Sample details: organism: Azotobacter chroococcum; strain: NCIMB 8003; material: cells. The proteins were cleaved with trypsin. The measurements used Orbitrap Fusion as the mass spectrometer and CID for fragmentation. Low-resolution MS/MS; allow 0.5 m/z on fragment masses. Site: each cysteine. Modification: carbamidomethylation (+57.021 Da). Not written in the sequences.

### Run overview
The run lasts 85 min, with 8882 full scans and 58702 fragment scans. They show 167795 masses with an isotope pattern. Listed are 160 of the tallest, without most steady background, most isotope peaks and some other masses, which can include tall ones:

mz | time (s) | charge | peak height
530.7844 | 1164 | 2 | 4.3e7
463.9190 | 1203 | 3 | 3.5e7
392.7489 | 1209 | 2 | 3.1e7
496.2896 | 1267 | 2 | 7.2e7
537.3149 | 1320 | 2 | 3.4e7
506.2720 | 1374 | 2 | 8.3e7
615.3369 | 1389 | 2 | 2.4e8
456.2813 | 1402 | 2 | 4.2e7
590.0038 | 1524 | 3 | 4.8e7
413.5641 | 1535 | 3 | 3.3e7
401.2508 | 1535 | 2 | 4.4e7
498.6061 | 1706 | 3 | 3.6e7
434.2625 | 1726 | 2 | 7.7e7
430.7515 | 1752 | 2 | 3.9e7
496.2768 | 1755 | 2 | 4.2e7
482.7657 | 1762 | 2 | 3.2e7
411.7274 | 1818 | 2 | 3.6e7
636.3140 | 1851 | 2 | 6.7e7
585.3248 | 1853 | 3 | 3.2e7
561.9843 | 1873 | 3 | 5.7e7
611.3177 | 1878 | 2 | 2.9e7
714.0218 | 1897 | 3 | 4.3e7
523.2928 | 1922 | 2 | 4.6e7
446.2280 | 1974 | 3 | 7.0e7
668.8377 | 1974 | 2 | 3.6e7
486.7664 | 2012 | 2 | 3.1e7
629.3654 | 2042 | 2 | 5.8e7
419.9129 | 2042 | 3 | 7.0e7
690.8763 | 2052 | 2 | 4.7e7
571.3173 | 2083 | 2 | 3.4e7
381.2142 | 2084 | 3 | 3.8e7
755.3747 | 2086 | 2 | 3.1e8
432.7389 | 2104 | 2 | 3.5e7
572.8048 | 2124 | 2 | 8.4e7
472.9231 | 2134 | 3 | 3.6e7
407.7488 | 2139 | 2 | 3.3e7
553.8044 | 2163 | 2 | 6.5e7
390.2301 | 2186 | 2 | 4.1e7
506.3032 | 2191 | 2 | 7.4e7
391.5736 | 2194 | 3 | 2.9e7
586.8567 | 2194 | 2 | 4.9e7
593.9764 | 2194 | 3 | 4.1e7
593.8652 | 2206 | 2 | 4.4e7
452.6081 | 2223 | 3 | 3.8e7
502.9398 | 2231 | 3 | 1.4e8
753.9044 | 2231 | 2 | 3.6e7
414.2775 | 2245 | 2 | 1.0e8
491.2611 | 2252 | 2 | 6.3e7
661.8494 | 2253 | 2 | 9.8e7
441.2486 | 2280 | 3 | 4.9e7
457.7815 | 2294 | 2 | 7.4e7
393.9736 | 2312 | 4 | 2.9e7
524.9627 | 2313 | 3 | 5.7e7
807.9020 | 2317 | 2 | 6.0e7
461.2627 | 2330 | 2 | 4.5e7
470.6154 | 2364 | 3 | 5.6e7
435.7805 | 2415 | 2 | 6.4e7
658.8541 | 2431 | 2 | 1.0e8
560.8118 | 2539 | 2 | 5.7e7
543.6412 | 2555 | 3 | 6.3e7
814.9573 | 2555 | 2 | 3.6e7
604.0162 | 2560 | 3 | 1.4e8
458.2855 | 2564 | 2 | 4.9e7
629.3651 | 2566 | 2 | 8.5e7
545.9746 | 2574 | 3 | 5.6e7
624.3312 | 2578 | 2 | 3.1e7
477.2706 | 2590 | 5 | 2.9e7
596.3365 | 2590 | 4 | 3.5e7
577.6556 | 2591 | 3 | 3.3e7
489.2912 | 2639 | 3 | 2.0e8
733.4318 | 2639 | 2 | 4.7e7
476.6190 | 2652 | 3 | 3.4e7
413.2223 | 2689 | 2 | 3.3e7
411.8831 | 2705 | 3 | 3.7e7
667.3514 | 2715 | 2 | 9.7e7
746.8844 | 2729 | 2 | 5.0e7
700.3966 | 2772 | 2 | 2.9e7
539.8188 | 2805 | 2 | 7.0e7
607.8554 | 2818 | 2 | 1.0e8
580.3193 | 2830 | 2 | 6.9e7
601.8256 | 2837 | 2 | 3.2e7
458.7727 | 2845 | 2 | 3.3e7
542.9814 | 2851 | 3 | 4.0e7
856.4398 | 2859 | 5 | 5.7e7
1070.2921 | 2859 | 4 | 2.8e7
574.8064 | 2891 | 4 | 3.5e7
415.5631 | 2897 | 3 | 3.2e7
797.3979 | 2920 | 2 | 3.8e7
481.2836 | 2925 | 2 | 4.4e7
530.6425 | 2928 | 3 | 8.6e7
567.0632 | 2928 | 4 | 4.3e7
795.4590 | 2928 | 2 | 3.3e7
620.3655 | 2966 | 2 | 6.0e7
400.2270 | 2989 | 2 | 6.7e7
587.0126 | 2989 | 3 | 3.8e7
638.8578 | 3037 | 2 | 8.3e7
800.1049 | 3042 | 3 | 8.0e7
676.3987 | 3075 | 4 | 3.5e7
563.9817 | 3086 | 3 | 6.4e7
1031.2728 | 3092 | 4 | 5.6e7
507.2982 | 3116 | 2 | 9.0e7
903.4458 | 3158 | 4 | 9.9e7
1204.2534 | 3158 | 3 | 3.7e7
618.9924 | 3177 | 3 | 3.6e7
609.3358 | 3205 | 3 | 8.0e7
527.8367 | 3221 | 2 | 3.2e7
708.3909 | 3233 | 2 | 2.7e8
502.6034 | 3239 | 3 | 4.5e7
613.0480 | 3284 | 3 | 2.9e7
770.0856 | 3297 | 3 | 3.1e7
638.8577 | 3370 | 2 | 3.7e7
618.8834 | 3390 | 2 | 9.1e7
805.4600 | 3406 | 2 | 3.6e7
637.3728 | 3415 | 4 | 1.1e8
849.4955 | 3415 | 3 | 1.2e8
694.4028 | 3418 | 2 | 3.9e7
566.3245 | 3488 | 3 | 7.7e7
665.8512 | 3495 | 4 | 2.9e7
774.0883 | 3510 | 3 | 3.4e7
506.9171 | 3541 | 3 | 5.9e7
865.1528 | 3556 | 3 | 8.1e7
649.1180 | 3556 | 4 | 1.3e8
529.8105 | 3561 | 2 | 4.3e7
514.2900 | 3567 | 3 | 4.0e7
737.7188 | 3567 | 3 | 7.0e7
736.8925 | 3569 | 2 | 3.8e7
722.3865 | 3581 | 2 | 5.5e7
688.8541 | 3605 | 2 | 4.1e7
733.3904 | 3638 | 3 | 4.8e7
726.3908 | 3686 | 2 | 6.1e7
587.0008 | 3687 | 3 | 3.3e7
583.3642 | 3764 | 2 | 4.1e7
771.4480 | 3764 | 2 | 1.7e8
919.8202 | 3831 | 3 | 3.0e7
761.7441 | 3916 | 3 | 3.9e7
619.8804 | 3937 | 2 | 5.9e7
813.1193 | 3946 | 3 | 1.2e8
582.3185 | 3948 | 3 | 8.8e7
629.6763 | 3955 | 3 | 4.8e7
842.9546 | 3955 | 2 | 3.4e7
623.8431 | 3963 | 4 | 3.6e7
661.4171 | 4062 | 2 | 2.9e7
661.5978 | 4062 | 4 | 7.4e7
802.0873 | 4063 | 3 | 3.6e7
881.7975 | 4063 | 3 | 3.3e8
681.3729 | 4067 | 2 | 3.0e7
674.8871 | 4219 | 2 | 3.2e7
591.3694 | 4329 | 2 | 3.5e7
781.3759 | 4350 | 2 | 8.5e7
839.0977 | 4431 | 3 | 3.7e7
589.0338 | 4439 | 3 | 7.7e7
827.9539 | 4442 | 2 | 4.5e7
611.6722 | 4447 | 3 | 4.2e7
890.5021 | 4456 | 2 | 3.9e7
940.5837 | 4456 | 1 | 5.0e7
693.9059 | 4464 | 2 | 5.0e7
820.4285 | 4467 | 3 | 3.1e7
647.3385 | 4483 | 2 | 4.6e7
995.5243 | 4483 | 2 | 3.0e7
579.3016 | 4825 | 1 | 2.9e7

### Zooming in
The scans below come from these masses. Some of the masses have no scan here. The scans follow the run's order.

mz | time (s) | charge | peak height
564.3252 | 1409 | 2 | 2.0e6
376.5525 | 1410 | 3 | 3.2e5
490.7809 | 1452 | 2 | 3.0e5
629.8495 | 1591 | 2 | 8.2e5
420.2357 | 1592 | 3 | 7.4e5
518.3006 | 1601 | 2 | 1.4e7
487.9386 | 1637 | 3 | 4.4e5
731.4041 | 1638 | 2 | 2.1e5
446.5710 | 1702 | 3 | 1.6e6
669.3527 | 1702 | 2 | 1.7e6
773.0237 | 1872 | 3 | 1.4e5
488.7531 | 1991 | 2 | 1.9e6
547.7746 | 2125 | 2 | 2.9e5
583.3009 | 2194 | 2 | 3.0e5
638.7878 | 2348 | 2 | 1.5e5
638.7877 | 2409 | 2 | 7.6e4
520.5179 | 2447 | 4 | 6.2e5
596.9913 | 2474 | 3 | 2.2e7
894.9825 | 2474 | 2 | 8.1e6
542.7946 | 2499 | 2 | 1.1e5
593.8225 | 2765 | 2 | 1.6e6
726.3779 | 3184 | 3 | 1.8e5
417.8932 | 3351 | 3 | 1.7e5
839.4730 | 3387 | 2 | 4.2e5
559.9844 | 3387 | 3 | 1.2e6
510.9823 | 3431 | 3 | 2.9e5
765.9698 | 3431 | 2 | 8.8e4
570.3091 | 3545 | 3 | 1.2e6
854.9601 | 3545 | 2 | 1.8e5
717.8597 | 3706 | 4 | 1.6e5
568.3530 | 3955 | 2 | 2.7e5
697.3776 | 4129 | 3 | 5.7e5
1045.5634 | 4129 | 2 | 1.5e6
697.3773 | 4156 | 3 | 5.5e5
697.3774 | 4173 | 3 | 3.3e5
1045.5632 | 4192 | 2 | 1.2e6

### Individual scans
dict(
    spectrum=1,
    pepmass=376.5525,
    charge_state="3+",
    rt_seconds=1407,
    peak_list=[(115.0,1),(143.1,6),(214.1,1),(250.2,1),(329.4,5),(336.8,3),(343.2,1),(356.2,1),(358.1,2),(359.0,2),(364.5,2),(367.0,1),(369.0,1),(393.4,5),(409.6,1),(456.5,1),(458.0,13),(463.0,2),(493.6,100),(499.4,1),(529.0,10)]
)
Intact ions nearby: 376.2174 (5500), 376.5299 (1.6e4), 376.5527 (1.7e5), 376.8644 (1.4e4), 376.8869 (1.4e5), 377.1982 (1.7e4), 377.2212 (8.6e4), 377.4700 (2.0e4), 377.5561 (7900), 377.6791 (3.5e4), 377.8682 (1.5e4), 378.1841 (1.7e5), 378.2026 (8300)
Proposed peptide: AAAELQNVRR
Conf.: probable
Labelled peaks: 143.1 b2, 329.4 y8+++, 336.8 y5++, 393.4 y6++, 458.0 y7++, 493.6 y8++, 529.0 y9++

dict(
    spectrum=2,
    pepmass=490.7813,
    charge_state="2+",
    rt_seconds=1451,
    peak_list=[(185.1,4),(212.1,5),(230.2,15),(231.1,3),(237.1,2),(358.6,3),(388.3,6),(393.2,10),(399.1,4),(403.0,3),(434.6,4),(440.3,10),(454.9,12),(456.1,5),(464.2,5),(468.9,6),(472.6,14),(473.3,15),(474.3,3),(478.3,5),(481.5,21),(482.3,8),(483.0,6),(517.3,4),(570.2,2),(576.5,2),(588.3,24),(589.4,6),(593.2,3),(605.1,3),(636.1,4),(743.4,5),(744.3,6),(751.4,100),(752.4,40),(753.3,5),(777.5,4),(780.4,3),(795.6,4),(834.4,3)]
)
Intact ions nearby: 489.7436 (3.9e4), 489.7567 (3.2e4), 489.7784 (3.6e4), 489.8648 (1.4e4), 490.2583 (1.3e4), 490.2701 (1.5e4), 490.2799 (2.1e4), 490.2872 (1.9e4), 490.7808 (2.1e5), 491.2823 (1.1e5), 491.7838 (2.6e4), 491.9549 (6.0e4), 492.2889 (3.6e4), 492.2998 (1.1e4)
Proposed peptide: TKYAEALGK
Conf.: secure
Labelled peaks: 212.1 b2-H2O, 230.2 b2, 388.3 y4, 393.2 b3, 440.3 y8++, 464.2 b4, 517.3 y5, 588.3 y6, 589.4 y6 M+1, 593.2 b5, 751.4 y7, 752.4 y7 M+1, 777.5 b7, 834.4 b8

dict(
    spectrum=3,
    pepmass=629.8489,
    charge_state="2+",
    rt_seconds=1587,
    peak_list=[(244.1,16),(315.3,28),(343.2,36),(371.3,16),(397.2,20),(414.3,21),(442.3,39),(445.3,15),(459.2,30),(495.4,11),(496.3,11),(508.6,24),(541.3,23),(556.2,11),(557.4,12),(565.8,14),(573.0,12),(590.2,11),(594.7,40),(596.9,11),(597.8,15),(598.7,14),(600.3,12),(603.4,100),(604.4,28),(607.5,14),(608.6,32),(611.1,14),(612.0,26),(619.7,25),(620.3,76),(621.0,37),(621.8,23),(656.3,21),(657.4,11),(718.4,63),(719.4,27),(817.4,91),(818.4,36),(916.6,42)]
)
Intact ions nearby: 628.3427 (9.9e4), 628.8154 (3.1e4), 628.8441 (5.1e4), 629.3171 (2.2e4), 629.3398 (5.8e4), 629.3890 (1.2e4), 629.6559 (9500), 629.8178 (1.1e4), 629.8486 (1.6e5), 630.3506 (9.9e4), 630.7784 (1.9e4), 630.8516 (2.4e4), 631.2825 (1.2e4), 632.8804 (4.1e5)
Proposed peptide: AGDVVVDGSVRGK
Conf.: secure
Labelled peaks: 244.1 b3, 315.3 a4, 343.2 b4, 414.3 a5, 442.3 b5, 508.6 y10++, 541.3 b6, 565.8 y11++, 594.7 y12++, 603.4 y6, 604.4 y6 M+1, 621.0 p-H2O++, 656.3 b7, 657.4 b7 M+1, 718.4 y7, 719.4 y7 M+1, 817.4 y8, 818.4 y8 M+1, 916.6 y9

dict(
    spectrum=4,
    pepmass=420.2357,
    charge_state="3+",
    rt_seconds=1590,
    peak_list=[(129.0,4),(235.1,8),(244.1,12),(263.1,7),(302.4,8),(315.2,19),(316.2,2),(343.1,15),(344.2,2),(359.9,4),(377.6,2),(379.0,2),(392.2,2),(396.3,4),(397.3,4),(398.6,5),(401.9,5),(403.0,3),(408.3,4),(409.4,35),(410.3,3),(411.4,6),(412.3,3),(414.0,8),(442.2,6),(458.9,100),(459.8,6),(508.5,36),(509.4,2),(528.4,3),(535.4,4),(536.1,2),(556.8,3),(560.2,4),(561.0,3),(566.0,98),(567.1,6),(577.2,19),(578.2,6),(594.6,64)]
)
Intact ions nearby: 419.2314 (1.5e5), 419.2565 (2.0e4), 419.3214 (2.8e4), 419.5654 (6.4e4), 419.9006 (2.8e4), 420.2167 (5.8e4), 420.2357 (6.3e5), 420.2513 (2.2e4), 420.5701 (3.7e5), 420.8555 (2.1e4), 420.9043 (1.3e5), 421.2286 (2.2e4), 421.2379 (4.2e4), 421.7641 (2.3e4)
Same neutral mass as scan 3, at another charge and at about the same time. Recurring here: scan 3's b3, b4, y10++, y11++ and y12++.
Proposed peptide: AGDVVVDGSVRGK
Conf.: secure
Labelled peaks: 244.1 b3, 302.4 y6++, 315.2 a4, 343.1 b4, 409.4 y8++, 458.9 y9++, 508.5 y10++, 566.0 y11++, 594.6 y12++

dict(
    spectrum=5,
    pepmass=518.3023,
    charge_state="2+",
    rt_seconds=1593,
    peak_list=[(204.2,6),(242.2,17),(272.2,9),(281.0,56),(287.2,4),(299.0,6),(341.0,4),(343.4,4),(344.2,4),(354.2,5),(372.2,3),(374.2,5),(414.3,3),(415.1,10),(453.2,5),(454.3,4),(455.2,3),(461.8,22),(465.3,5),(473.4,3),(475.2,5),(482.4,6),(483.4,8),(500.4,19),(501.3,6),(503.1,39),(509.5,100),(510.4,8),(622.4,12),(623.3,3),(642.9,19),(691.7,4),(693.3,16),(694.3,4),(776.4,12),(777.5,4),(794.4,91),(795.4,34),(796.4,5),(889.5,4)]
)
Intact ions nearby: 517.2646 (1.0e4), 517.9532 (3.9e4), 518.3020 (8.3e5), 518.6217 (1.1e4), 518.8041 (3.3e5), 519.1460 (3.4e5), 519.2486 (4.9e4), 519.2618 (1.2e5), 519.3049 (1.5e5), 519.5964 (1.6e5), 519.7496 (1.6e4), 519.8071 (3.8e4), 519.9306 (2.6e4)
Proposed peptide: IKTAFGEAAK
Conf.: secure
Labelled peaks: 242.2 b2, 272.2 y3-NH3, 343.4 b3, 414.3 b4, 461.8 y9++, 475.2 y5, 509.5 p-H2O++, 622.4 y6, 623.3 y6 M+1, 693.3 y7, 694.3 y7 M+1, 776.4 y8-H2O, 794.4 y8, 795.4 y8 M+1, 889.5 b9

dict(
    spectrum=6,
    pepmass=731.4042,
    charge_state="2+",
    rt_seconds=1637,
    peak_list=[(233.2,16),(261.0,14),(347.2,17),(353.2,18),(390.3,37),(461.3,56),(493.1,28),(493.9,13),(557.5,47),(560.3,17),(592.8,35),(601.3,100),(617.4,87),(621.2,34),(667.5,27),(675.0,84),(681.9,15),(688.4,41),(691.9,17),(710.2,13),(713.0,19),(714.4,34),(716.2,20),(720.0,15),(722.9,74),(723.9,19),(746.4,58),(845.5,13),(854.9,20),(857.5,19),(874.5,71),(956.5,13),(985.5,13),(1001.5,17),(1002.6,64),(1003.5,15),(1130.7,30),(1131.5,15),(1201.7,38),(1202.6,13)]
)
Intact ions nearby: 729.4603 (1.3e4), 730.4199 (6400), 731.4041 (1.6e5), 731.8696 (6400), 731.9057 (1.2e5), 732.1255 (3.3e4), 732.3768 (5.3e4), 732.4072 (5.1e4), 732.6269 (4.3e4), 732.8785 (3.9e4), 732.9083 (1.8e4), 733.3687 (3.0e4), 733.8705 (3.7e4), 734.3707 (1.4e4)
Proposed peptide: IFAQQQEGVASKR
Conf.: secure
Labelled peaks: 233.2 a2, 261.0 b2, 390.3 y3, 461.3 y4, 560.3 y5, 601.3 y11++, 617.4 y6, 675.0 y12++, 716.2 b6, 746.4 y7, 845.5 b7, 857.5 y8-NH3, 874.5 y8, 985.5 y9-NH3, 1001.5 b9, 1002.6 y9, 1003.5 y9 M+1, 1130.7 y10, 1131.5 y10 M+1, 1201.7 y11, 1202.6 y11 M+1

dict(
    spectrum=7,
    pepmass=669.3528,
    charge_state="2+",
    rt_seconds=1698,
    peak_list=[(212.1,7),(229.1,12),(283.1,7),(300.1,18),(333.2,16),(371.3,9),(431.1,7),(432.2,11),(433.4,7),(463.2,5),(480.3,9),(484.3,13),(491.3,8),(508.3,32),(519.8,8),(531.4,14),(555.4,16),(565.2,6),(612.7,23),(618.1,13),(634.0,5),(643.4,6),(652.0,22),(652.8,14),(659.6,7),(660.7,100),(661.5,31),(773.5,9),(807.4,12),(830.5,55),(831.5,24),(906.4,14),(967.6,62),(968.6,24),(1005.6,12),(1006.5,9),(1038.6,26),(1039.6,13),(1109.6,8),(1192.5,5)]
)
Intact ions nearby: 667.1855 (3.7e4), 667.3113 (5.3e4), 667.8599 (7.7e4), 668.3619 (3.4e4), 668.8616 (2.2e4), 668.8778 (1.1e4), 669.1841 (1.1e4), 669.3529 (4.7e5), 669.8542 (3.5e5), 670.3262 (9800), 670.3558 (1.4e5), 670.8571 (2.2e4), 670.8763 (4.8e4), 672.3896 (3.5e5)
Proposed peptide: NNAAHGIEVVGEK
Conf.: secure
Labelled peaks: 212.1 b2-NH3, 229.1 b2, 283.1 b3-NH3, 300.1 b3, 333.2 y3, 371.3 b4, 432.2 y4, 480.3 a5, 484.3 y9++, 491.3 b5-NH3, 508.3 b5, 519.8 y10++, 531.4 y5, 555.4 y11++, 565.2 b6, 643.4 y6-NH3, 660.7 p-H2O++, 773.5 y7, 807.4 b8, 830.5 y8, 831.5 y8 M+1, 906.4 b9, 967.6 y9, 968.6 y9 M+1, 1005.6 b10, 1006.5 b10 M+1, 1038.6 y10, 1039.6 y10 M+1, 1109.6 y11

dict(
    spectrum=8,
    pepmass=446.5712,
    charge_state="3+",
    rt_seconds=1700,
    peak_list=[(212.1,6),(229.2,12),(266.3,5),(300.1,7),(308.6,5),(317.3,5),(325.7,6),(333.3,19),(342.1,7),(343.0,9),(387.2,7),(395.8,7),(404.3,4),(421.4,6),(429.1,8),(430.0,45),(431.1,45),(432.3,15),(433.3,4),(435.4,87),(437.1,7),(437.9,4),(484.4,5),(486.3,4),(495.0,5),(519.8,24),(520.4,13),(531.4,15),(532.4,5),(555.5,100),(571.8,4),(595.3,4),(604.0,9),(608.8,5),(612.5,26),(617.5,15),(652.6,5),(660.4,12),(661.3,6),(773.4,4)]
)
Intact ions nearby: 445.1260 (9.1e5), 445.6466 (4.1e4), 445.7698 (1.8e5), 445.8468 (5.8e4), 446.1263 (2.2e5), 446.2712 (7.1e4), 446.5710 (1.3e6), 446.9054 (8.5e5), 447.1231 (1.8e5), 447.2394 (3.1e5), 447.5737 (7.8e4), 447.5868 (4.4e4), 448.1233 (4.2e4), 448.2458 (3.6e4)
Same neutral mass as scan 7, in a different charge state and at about the same time. Recurring here: that scan's b3, y3, y4, y5, y7, y9++, y10++ and y11++.
Proposed peptide: NNAAHGIEVVGEK
Conf.: secure
Labelled peaks: 212.1 b2-NH3, 229.2 b2, 266.3 y5++, 300.1 b3, 333.3 y3, 387.2 y7++, 404.3 b8++, 432.3 y4, 433.3 y4 M+1, 484.4 y9++, 519.8 y10++, 531.4 y5, 532.4 y5 M+1, 555.5 y11++, 612.5 y12++, 660.4 y6, 773.4 y7

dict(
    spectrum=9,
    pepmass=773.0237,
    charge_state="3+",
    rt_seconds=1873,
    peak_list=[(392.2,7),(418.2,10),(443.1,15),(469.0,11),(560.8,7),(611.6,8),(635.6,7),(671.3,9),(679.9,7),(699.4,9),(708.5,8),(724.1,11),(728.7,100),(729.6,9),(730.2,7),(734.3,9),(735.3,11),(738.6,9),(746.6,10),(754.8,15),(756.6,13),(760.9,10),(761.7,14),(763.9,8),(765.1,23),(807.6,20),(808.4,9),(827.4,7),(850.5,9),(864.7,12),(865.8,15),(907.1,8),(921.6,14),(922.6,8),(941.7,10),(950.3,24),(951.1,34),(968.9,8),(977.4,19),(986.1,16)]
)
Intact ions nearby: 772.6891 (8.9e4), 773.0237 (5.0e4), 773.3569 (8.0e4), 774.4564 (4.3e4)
Proposed peptide: MSQAGNNGTPQFM[Oxidation]STHPAPGNR picked at isotope +1
Conf.: uncertain
Other contenders: MEMPSLLQNQHM[Oxidation]DEAQAEAK (outside chance)
Labelled peaks (first sequence): 418.2 b4, 443.1 y4, 469.0 y9++, 611.6 y6, 679.9 y12++, 728.7 y13++, 730.2 y7-H2O, 734.3 b14++, 807.6 y15++, 864.7 y16++, 921.6 y17++, 950.3 y18++, 986.1 b19++

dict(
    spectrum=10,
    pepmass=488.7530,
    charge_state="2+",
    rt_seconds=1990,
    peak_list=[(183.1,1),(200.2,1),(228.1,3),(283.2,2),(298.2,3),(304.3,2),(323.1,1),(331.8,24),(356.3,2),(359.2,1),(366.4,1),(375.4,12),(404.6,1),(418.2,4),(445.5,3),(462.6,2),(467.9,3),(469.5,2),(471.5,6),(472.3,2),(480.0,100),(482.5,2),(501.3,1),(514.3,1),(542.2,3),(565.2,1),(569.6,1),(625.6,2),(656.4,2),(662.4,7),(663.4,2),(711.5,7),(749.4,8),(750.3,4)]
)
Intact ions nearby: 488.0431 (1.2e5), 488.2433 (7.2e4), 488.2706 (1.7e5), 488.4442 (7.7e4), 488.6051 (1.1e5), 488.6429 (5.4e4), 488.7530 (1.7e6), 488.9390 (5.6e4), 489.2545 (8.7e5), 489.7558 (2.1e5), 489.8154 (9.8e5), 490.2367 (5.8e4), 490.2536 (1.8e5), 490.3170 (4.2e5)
Proposed peptide: QVSPFNER
Conf.: probable
Labelled peaks: 228.1 b2, 298.2 b3-NH3, 304.3 y2, 331.8 y5++, 375.4 y6++, 418.2 y3, 480.0 p-H2O++, 542.2 b5-NH3, 662.4 y5, 663.4 y5 M+1, 749.4 y6, 750.3 y6 M+1

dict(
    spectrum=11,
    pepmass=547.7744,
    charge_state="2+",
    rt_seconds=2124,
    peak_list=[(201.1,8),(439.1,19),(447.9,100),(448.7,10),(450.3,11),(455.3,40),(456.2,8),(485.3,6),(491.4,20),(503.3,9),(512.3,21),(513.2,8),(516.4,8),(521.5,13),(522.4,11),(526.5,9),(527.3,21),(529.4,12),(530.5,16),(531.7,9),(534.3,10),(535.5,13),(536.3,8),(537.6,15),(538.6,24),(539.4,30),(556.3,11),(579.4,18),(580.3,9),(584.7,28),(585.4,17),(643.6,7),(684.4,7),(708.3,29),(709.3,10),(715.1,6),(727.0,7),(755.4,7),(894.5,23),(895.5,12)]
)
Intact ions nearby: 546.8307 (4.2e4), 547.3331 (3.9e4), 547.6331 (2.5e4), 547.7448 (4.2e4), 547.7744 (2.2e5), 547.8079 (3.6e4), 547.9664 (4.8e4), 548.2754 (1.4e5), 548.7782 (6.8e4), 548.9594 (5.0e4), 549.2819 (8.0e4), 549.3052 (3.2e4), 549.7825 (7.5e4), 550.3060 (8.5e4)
Proposed peptide: AEWEEFRK
Conf.: probable
Labelled peaks: 201.1 b2, 447.9 y6++, 450.3 y3, 512.3 y7++, 516.4 b4, 538.6 p-H2O++, 579.4 y4, 580.3 y4 M+1, 708.3 y5, 709.3 y5 M+1, 894.5 y6, 895.5 y6 M+1

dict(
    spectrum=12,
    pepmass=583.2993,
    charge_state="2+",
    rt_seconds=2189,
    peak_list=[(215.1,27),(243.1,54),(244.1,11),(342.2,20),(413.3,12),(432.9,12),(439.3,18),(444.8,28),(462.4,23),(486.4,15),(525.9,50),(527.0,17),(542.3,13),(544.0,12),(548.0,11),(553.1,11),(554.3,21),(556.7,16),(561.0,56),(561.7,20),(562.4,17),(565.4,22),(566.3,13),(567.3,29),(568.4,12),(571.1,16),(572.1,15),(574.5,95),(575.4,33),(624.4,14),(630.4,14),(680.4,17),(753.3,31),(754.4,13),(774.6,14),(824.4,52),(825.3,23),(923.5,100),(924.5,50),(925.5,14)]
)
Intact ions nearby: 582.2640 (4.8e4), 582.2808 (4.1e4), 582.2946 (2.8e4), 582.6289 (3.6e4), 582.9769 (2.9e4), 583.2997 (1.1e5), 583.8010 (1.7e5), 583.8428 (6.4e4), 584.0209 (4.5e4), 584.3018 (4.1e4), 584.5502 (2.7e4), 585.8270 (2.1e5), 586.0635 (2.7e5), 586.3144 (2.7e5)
Proposed peptide: LEVAEQYDAK
Conf.: secure
Labelled peaks: 215.1 a2, 243.1 b2, 342.2 b3, 413.3 b4, 462.4 y8++, 542.3 b5, 574.5 p-H2O++, 624.4 y5, 753.3 y6, 754.4 y6 M+1, 824.4 y7, 825.3 y7 M+1, 923.5 y8, 924.5 y8 M+1

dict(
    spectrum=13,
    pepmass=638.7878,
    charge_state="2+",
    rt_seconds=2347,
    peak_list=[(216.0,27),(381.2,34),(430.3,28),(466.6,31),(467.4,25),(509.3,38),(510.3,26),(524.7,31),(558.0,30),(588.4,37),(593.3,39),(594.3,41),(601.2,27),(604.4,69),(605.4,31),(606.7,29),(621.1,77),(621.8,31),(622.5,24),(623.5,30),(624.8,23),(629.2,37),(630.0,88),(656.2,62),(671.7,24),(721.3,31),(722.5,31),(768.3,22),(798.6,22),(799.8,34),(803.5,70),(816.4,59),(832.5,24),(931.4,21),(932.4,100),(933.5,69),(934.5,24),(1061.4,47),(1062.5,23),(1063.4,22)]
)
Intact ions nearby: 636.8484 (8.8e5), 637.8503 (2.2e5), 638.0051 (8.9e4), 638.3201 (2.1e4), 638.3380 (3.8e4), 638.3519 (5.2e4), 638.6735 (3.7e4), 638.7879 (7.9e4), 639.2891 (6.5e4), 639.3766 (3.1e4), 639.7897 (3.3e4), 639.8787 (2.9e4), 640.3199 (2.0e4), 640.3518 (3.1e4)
Proposed peptide: TNEEFFQSM[Oxidation]K
Conf.: secure
Labelled peaks: 216.0 b2, 381.2 y3, 466.6 y7++, 509.3 y4, 588.4 y9++, 621.1 b5, 630.0 p-H2O++, 656.2 y5, 768.3 b6, 803.5 y6, 932.4 y7, 933.5 y7 M+1, 1061.4 y8, 1062.5 y8 M+1

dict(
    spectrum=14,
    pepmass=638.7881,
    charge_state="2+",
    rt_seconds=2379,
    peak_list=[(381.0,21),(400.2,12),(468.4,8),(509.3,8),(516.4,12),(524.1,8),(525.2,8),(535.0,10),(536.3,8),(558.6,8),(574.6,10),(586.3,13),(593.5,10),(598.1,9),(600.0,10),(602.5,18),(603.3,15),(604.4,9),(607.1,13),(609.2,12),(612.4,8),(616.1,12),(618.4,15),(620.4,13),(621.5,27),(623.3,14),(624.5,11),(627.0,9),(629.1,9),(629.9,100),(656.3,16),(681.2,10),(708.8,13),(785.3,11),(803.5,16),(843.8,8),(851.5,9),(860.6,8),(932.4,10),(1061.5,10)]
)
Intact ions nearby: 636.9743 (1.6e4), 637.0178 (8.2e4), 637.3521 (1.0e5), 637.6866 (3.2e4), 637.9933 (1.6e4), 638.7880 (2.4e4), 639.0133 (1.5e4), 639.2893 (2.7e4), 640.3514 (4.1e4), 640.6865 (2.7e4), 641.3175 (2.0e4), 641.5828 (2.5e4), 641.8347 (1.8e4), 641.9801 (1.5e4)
The same precursor as scan 13. Recurring here: scan 13's b5, y3, y4, y5, y6, y7 and y8.
Proposed peptide: TNEEFFQSM[Oxidation]K
Conf.: secure
Labelled peaks: 381.0 y3, 509.3 y4, 621.5 b5, 629.9 p-H2O++, 656.3 y5, 803.5 y6, 932.4 y7, 1061.5 y8

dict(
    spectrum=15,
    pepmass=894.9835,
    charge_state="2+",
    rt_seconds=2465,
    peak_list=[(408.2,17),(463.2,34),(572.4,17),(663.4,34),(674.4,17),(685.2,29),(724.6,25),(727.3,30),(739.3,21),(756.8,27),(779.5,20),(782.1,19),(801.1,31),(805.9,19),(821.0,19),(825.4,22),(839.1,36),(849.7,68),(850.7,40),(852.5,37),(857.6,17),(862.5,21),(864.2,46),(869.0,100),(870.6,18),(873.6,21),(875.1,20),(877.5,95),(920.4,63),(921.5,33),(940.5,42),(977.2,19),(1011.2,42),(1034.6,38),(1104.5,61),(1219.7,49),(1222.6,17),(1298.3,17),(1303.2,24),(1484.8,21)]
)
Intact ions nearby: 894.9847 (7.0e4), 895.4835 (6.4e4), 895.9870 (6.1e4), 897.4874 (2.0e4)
Proposed peptide: KIAEENAIAADSITGTGK
Conf.: uncertain
Other contenders: KIAEENALAADSITGTGK (uncertain)
Labelled peaks (first sequence): 463.2 y5, 663.4 y7, 674.4 y14++, 685.2 b6, 739.3 b7-NH3, 849.7 y9, 850.7 y9 M+1, 852.5 b8-NH3, 920.4 y10, 921.5 y10 M+1, 940.5 b9, 1104.5 y12, 1484.8 b15

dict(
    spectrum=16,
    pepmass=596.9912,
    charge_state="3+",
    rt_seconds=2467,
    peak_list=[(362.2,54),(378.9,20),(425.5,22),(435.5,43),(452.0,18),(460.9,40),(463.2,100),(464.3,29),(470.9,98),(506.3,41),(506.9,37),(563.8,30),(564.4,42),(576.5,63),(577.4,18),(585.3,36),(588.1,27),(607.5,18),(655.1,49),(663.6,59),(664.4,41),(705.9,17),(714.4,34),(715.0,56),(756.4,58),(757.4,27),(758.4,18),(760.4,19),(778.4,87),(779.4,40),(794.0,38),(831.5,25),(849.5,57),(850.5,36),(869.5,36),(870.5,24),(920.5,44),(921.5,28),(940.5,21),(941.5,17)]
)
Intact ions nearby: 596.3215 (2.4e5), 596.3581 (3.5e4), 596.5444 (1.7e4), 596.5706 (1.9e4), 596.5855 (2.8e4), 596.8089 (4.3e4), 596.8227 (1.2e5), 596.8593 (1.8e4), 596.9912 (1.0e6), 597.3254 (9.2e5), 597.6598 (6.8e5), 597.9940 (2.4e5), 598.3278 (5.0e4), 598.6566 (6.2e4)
Proposed peptide: KIAEENAIAADSITGTGK
Conf.: uncertain
Other contenders: KIAEENALAADSITGTGK (uncertain)
Labelled peaks (first sequence): 362.2 y4, 378.9 b7++, 425.5 y9++, 435.5 b8++, 452.0 y10-H2O++, 460.9 y10++, 463.2 y5, 464.3 y5 M+1, 470.9 b9++, 506.3 b10++, 563.8 b11++, 576.5 y6, 577.4 y6 M+1, 607.5 b12++, 714.4 b14++, 756.4 b7, 757.4 b7 M+1, 760.4 y8-H2O, 778.4 y8, 779.4 y8 M+1, 849.5 y9, 850.5 y9 M+1, 869.5 b8, 870.5 b8 M+1, 920.5 y10, 921.5 y10 M+1, 940.5 b9

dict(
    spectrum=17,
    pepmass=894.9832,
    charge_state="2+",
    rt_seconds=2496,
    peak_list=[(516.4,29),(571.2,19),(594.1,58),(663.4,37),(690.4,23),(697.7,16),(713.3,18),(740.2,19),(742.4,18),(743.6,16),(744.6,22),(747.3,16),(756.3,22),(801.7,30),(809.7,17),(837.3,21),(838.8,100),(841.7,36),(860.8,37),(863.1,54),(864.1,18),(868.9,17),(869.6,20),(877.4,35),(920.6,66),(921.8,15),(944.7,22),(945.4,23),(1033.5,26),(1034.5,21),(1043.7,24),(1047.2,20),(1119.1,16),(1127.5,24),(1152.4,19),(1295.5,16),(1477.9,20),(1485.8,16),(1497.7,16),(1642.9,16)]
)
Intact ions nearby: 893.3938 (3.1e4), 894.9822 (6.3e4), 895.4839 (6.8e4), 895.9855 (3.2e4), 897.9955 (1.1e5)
Proposed peptide: KIAEENAIAADSITGTGK
Conf.: uncertain
Other contenders: KIAEENALAADSITGTGK (uncertain)
Labelled peaks (first sequence): 571.2 b5, 663.4 y7, 756.3 b7, 869.6 b8, 920.6 y10, 1033.5 y11, 1034.5 y11 M+1, 1642.9 b17

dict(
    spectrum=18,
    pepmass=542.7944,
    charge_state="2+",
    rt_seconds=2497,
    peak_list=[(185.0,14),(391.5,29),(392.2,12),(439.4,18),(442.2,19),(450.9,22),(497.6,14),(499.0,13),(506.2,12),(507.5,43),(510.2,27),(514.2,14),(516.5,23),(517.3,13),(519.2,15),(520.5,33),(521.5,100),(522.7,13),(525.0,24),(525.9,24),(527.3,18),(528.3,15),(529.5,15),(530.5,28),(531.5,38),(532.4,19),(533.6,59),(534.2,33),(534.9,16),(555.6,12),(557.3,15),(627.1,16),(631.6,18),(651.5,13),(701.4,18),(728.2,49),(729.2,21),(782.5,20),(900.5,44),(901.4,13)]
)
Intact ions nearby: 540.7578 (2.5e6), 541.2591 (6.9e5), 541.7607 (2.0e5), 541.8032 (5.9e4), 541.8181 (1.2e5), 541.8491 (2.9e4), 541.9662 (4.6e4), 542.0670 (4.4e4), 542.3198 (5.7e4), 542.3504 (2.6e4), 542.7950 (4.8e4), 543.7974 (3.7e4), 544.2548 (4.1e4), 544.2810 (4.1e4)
Proposed peptide: unidentified

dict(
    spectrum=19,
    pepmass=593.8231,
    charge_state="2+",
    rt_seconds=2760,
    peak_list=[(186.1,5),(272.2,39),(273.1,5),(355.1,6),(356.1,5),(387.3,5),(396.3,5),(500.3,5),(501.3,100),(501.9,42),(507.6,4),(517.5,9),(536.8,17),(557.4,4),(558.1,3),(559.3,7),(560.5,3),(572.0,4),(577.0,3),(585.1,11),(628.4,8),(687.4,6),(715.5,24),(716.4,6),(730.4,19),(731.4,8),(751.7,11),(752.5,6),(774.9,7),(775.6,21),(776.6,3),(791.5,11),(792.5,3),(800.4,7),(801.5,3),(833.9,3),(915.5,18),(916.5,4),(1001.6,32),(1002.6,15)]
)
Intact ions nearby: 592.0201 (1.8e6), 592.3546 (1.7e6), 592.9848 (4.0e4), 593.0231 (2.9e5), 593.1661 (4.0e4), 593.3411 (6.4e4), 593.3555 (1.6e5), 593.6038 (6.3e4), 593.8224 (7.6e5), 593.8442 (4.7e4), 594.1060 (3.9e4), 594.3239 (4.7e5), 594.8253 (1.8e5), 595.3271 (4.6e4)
Proposed peptide: GQPLYQIDPR
Conf.: secure
Labelled peaks: 186.1 b2, 272.2 y2, 387.3 y3, 396.3 b4, 500.3 y4, 501.3 y8++, 559.3 b5, 560.5 b5 M+1, 585.1 p-H2O++, 628.4 y5, 687.4 b6, 791.5 y6, 792.5 y6 M+1, 800.4 b7, 801.5 b7 M+1, 915.5 b8, 916.5 b8 M+1, 1001.6 y8, 1002.6 y8 M+1

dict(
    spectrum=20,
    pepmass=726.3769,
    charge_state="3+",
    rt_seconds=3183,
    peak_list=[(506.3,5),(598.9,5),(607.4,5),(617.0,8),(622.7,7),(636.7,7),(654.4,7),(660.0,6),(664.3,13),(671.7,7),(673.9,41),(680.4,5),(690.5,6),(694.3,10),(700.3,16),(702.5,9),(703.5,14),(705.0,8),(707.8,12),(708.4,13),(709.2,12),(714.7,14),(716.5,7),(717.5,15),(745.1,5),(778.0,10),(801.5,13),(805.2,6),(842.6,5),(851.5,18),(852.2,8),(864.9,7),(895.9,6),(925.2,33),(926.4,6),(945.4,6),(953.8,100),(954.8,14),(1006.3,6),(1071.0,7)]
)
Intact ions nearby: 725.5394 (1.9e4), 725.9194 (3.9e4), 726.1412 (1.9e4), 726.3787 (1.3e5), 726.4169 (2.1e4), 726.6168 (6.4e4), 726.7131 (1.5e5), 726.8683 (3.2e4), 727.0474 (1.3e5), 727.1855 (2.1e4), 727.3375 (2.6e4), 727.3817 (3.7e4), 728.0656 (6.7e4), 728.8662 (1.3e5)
Proposed peptide: ASIGFTLQDHSSDAMEVIKK
Conf.: probable
Labelled peaks: 617.0 y16+++, 673.9 y18+++, 690.5 b7, 851.5 y15++, 925.2 y16++, 953.8 y17++

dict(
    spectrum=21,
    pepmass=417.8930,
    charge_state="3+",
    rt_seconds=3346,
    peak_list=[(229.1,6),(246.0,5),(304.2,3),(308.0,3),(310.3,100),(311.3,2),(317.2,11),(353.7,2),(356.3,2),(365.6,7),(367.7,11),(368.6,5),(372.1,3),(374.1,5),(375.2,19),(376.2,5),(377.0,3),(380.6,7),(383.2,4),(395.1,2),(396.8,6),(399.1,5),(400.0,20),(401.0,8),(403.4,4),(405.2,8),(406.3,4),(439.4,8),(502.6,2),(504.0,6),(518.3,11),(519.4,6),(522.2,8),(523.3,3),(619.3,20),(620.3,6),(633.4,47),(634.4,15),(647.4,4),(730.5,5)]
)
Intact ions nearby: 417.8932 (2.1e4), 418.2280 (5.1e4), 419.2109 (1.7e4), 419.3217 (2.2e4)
Proposed peptide: RFTLDPFEAR
Conf.: secure
Labelled peaks: 304.2 b2, 310.3 y5++, 317.2 b5++, 367.7 y6++, 375.2 y3, 376.2 y3 M+1, 405.2 b3, 439.4 b7++, 504.0 b8++, 518.3 b4, 619.3 y5, 620.3 y5 M+1, 633.4 b5, 634.4 b5 M+1, 730.5 b6

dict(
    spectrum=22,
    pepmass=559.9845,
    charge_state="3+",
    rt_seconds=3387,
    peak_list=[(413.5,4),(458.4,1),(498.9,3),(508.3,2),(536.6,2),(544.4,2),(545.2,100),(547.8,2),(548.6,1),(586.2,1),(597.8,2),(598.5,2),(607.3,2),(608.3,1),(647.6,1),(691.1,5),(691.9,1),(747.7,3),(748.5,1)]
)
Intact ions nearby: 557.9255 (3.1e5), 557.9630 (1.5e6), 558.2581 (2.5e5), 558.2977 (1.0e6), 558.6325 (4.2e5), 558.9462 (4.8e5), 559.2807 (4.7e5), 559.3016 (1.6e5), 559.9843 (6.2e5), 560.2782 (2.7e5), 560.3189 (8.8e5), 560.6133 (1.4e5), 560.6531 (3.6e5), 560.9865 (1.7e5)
Proposed peptide: ALISVSDKTGVVDFAR
Conf.: probable
Labelled peaks: 498.9 y14+++, 508.3 y4, 545.2 y10-H2O++, 691.1 y13++, 747.7 y14++

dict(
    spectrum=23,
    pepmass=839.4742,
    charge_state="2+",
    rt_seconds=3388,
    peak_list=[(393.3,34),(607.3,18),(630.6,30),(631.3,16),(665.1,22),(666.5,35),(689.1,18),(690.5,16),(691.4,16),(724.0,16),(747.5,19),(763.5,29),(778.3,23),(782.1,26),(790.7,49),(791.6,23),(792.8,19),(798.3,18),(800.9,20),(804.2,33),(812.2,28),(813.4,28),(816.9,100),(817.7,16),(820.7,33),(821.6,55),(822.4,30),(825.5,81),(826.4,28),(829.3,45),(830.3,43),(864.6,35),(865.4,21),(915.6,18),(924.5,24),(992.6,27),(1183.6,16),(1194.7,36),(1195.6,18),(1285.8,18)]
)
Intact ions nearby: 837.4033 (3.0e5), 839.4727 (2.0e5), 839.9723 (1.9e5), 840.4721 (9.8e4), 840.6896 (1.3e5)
Proposed peptide: ALISVSDKTGVVDFAR
Conf.: secure
Labelled peaks: 393.3 y3, 607.3 y5, 747.5 y14++, 763.5 y7, 804.2 y15++, 864.6 y8, 865.4 y8 M+1, 915.6 b9, 992.6 y9, 1194.7 y11, 1195.6 y11 M+1, 1285.8 b13

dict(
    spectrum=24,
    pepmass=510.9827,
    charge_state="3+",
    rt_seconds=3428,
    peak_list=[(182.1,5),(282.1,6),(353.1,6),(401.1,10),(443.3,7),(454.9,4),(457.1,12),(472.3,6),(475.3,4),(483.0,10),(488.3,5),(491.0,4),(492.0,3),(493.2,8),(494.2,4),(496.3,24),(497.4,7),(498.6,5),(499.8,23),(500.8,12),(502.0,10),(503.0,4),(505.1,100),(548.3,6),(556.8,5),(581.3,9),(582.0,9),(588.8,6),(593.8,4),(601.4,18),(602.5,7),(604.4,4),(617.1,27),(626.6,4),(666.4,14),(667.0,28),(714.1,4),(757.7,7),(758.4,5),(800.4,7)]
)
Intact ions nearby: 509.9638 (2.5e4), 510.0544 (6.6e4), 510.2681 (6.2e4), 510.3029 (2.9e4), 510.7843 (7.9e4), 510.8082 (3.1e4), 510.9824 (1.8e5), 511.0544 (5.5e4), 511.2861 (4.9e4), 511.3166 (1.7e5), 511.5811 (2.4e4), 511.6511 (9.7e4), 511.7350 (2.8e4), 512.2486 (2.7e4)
Proposed peptide: QAVAYRQISLLLR
Conf.: secure
Labelled peaks: 182.1 b2-H2O, 282.1 b3-NH3, 353.1 b4-NH3, 401.1 y3 or b7-NH3++, 457.1 b8-H2O++ or b8-NH3++, 496.3 y4-H2O, 499.8 y8++, 505.1 p-H2O+++, 581.3 y9++, 601.4 y5, 602.5 y5 M+1, 617.1 y10++, 666.4 y11++

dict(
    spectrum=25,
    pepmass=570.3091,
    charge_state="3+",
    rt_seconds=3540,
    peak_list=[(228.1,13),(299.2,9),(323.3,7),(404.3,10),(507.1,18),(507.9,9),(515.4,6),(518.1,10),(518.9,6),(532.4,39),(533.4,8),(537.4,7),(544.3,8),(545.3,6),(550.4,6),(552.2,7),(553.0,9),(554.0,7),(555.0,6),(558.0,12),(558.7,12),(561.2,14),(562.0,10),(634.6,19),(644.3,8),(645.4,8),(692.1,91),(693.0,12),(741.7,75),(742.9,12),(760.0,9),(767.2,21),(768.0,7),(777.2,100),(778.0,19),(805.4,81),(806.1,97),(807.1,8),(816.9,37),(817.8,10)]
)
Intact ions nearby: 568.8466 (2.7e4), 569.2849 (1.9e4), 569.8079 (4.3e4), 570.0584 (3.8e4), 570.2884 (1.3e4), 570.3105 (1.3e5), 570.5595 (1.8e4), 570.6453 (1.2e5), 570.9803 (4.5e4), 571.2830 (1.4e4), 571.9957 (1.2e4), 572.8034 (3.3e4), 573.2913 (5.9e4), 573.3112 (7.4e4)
Proposed peptide: VGAVDGDIVFFGADKAK
Conf.: probable
Labelled peaks: 228.1 b3, 299.2 a4, 532.4 y5, 533.4 y5 M+1, 537.4 y16+++, 561.2 b11++, 634.6 y12++, 692.1 y13++, 741.7 y14++, 777.2 y15++, 805.4 y16++

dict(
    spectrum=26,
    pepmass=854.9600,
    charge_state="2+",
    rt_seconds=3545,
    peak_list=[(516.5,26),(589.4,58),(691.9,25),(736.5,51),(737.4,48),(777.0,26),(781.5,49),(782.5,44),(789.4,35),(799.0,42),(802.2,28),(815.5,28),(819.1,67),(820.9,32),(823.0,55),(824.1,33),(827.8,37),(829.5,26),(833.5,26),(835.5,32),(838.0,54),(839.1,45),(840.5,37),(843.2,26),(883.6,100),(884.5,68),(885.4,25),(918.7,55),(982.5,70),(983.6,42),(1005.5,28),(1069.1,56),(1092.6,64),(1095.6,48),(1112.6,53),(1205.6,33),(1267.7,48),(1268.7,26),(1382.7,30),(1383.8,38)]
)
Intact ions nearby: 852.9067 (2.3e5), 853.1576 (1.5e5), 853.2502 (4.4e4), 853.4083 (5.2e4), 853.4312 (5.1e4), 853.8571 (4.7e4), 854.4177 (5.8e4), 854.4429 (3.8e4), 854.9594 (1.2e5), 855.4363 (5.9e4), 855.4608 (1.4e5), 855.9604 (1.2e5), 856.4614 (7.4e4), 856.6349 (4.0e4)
Proposed peptide: VGAVDGDIVFFGADKAK
Conf.: secure
Labelled peaks: 589.4 y6, 691.9 y13++, 736.5 y7, 777.0 y15++, 883.6 y8, 884.5 y8 M+1, 982.5 y9, 983.6 y9 M+1, 1095.6 y10, 1267.7 y12, 1268.7 y12 M+1, 1382.7 y13

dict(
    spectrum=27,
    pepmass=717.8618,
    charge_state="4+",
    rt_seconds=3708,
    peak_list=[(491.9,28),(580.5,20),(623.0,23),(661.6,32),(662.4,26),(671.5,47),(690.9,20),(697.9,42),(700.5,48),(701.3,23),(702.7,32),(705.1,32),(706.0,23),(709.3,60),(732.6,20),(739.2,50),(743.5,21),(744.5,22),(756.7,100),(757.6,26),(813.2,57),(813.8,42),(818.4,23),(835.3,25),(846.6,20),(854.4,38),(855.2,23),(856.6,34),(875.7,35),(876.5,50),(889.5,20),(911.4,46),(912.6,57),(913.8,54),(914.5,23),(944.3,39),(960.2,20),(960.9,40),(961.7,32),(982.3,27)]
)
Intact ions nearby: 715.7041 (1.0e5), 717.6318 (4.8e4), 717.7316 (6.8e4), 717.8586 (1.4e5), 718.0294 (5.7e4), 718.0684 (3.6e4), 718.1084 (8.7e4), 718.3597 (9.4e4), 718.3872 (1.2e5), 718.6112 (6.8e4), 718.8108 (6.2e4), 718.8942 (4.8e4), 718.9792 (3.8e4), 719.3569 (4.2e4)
Proposed peptide: ANKDLLDHGTLYVAIFDAGDGN[Deamidated]ADHPK
Conf.: favoured
Labelled peaks: 491.9 y10++, 623.0 y12++, 671.5 b12++, 700.5 y20+++, 739.2 y7, 756.7 b14++, 813.2 b15++, 854.4 y8, 911.4 y9, 944.3 b17++, 982.3 y10

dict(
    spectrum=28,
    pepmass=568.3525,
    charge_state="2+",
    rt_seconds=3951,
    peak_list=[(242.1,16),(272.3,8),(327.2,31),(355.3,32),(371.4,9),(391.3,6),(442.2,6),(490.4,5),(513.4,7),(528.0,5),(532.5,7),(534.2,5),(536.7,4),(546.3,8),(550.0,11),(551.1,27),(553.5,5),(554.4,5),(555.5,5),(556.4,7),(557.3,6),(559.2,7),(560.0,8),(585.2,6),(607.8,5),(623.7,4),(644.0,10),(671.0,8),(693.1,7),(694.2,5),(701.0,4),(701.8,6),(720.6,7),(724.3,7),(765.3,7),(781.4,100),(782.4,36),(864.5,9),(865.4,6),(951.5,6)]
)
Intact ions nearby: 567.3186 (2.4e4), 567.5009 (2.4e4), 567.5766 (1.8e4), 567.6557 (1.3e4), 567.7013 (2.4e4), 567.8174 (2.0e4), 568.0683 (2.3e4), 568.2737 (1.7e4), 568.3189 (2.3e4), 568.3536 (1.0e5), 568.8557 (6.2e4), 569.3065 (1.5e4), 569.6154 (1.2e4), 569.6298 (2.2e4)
Proposed peptide: ALGLPELAVPR
Conf.: secure
Labelled peaks: 242.1 b3, 272.3 y2, 327.2 a4, 355.3 b4, 371.4 y3, 391.3 y7++, 442.2 y4, 781.4 y7, 782.4 y7 M+1, 864.5 b9, 865.4 b9 M+1, 951.5 y9

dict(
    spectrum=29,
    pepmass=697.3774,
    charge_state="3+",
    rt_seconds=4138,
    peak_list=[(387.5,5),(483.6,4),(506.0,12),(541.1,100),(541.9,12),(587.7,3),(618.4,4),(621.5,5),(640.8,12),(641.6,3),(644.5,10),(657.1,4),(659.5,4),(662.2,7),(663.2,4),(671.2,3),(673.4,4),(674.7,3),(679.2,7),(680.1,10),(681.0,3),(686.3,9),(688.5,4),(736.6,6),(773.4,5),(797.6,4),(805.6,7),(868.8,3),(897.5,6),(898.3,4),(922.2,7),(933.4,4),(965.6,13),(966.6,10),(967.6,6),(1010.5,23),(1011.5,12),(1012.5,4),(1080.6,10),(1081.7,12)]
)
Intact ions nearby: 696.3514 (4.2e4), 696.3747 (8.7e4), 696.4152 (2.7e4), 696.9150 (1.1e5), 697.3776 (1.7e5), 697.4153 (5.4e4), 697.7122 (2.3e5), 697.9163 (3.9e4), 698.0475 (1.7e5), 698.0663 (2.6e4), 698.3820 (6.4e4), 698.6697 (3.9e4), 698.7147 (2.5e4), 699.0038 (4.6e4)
Proposed peptide: EAPASGAAGGAGIPPIPPVDFAK
Conf.: uncertain
Labelled peaks: 506.0 b13++, 541.1 y10++, 773.4 y7, 897.5 b12, 898.3 b12 M+1, 965.6 y9-H2O, 966.6 y9-H2O M+1, 1010.5 b13, 1011.5 b13 M+1, 1080.6 y10

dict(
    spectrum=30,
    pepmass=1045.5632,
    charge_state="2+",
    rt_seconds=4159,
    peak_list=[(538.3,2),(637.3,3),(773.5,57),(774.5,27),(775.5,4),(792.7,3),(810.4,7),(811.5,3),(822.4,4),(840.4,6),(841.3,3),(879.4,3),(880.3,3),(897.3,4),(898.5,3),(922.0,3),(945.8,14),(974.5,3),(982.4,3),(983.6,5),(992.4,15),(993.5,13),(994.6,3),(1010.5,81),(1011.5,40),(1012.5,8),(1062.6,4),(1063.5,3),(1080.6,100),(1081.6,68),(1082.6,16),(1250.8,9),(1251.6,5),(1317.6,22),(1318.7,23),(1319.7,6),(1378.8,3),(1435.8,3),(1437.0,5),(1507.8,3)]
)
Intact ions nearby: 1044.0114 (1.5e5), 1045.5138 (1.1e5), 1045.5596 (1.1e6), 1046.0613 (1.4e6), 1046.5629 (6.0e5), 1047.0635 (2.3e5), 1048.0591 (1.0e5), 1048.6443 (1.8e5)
Proposed peptide: EAPASGAAGGAGIPPIPPVDFAK
Conf.: probable
Labelled peaks: 637.3 b8-H2O, 773.5 y7, 774.5 y7 M+1, 822.4 b11-H2O, 840.4 b11, 841.3 b11 M+1, 879.4 b12-H2O, 897.3 b12, 945.8 y21++, 983.6 y9, 992.4 b13-H2O, 1010.5 b13, 1011.5 b13 M+1, 1062.6 y10-H2O, 1080.6 y10, 1081.6 y10 M+1, 1250.8 y12, 1251.6 y12 M+1, 1317.6 b16, 1318.7 b16 M+1, 1378.8 y14, 1435.8 y15

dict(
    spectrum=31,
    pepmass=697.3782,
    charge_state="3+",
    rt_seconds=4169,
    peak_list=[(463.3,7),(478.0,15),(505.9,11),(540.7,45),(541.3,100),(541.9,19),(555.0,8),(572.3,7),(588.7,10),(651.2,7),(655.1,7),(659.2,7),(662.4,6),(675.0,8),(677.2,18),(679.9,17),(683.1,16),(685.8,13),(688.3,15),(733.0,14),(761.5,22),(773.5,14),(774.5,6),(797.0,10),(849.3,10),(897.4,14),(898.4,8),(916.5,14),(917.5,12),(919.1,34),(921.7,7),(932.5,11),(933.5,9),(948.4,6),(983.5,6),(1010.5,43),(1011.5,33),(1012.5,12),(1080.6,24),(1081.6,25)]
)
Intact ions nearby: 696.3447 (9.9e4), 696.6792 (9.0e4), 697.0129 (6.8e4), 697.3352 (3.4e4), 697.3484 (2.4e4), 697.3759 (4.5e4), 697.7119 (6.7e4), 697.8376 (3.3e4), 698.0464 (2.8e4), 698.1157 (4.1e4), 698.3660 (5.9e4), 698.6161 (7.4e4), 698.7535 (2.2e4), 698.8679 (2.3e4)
Same neutral mass as scan 30, in a different charge state and at about the same time. The peaks in common include that scan's b12, b13, y7, y9 and y10.
Proposed peptide: EAPASGAAGGAGIPPIPPVDFAK
Conf.: uncertain
Labelled peaks: 463.3 y4-NH3, 505.9 b13++, 541.3 y10++, 655.1 b8, 773.5 y7, 774.5 y7 M+1, 797.0 b19-H2O++, 897.4 b12, 898.4 b12 M+1, 983.5 y9, 1010.5 b13, 1011.5 b13 M+1, 1080.6 y10

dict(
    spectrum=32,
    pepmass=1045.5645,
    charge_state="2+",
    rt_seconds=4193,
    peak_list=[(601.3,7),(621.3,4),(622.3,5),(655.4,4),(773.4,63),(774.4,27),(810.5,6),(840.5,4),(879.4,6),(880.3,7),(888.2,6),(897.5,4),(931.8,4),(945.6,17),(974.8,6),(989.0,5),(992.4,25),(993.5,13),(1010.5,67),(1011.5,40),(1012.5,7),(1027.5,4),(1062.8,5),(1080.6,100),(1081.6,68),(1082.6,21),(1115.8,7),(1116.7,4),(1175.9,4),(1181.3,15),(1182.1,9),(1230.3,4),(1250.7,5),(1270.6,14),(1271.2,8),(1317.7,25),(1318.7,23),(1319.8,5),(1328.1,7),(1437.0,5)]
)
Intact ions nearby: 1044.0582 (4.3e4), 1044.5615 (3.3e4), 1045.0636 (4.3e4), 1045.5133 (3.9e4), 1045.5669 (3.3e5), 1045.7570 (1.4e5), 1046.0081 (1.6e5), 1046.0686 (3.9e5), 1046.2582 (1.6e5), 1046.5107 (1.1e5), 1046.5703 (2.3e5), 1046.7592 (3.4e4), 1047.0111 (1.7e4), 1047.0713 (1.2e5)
Same precursor as scan 30. The peaks in common include that scan's b11, b12, b13, b16, y7, y10, y12 and y21++.
Proposed peptide: EAPASGAAGGAGIPPIPPVDFAK
Conf.: probable
Labelled peaks: 655.4 b8, 773.4 y7, 774.4 y7 M+1, 840.5 b11, 879.4 b12-H2O, 897.5 b12, 945.6 y21++, 992.4 b13-H2O, 993.5 b13-H2O M+1, 1010.5 b13, 1011.5 b13 M+1, 1080.6 y10, 1081.6 y10 M+1, 1250.7 y12, 1317.7 b16, 1318.7 b16 M+1

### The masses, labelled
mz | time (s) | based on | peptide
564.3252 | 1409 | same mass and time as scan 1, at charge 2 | AAAELQNVRR
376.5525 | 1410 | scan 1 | AAAELQNVRR
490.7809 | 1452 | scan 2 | TKYAEALGK
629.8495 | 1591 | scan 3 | AGDVVVDGSVRGK
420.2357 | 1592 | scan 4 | AGDVVVDGSVRGK
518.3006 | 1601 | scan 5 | IKTAFGEAAK
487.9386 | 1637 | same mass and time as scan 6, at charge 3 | IFAQQQEGVASKR
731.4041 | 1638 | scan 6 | IFAQQQEGVASKR
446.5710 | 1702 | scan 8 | NNAAHGIEVVGEK
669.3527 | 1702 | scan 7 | NNAAHGIEVVGEK
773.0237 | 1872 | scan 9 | MSQAGNNGTPQFM[Oxidation]STHPAPGNR picked at isotope +1 (only a guess)
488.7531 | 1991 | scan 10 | QVSPFNER
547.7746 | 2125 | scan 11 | AEWEEFRK
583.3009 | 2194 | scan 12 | LEVAEQYDAK
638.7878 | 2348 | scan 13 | TNEEFFQSM[Oxidation]K
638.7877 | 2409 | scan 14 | TNEEFFQSM[Oxidation]K
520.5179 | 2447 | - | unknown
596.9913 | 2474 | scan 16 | KIAEENAIAADSITGTGK (I or L uncertain)
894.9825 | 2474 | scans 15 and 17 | KIAEENAIAADSITGTGK (I or L uncertain)
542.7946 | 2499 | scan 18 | unknown
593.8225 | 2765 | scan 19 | GQPLYQIDPR
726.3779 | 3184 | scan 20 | ASIGFTLQDHSSDAMEVIKK
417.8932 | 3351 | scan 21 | RFTLDPFEAR
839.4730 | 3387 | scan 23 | ALISVSDKTGVVDFAR
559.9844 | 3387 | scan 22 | ALISVSDKTGVVDFAR
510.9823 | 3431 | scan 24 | QAVAYRQISLLLR
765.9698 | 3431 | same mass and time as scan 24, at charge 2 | QAVAYRQISLLLR
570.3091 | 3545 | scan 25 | VGAVDGDIVFFGADKAK
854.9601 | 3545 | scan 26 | VGAVDGDIVFFGADKAK
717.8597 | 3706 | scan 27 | ANKDLLDHGTLYVAIFDAGDGN[Deamidated]ADHPK (uncertain)
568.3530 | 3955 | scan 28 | ALGLPELAVPR
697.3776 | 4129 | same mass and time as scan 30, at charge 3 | EAPASGAAGGAGIPPIPPVDFAK
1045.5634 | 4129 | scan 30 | EAPASGAAGGAGIPPIPPVDFAK
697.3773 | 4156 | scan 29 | EAPASGAAGGAGIPPIPPVDFAK (uncertain)
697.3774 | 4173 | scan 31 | EAPASGAAGGAGIPPIPPVDFAK (uncertain)
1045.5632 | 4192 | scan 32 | EAPASGAAGGAGIPPIPPVDFAK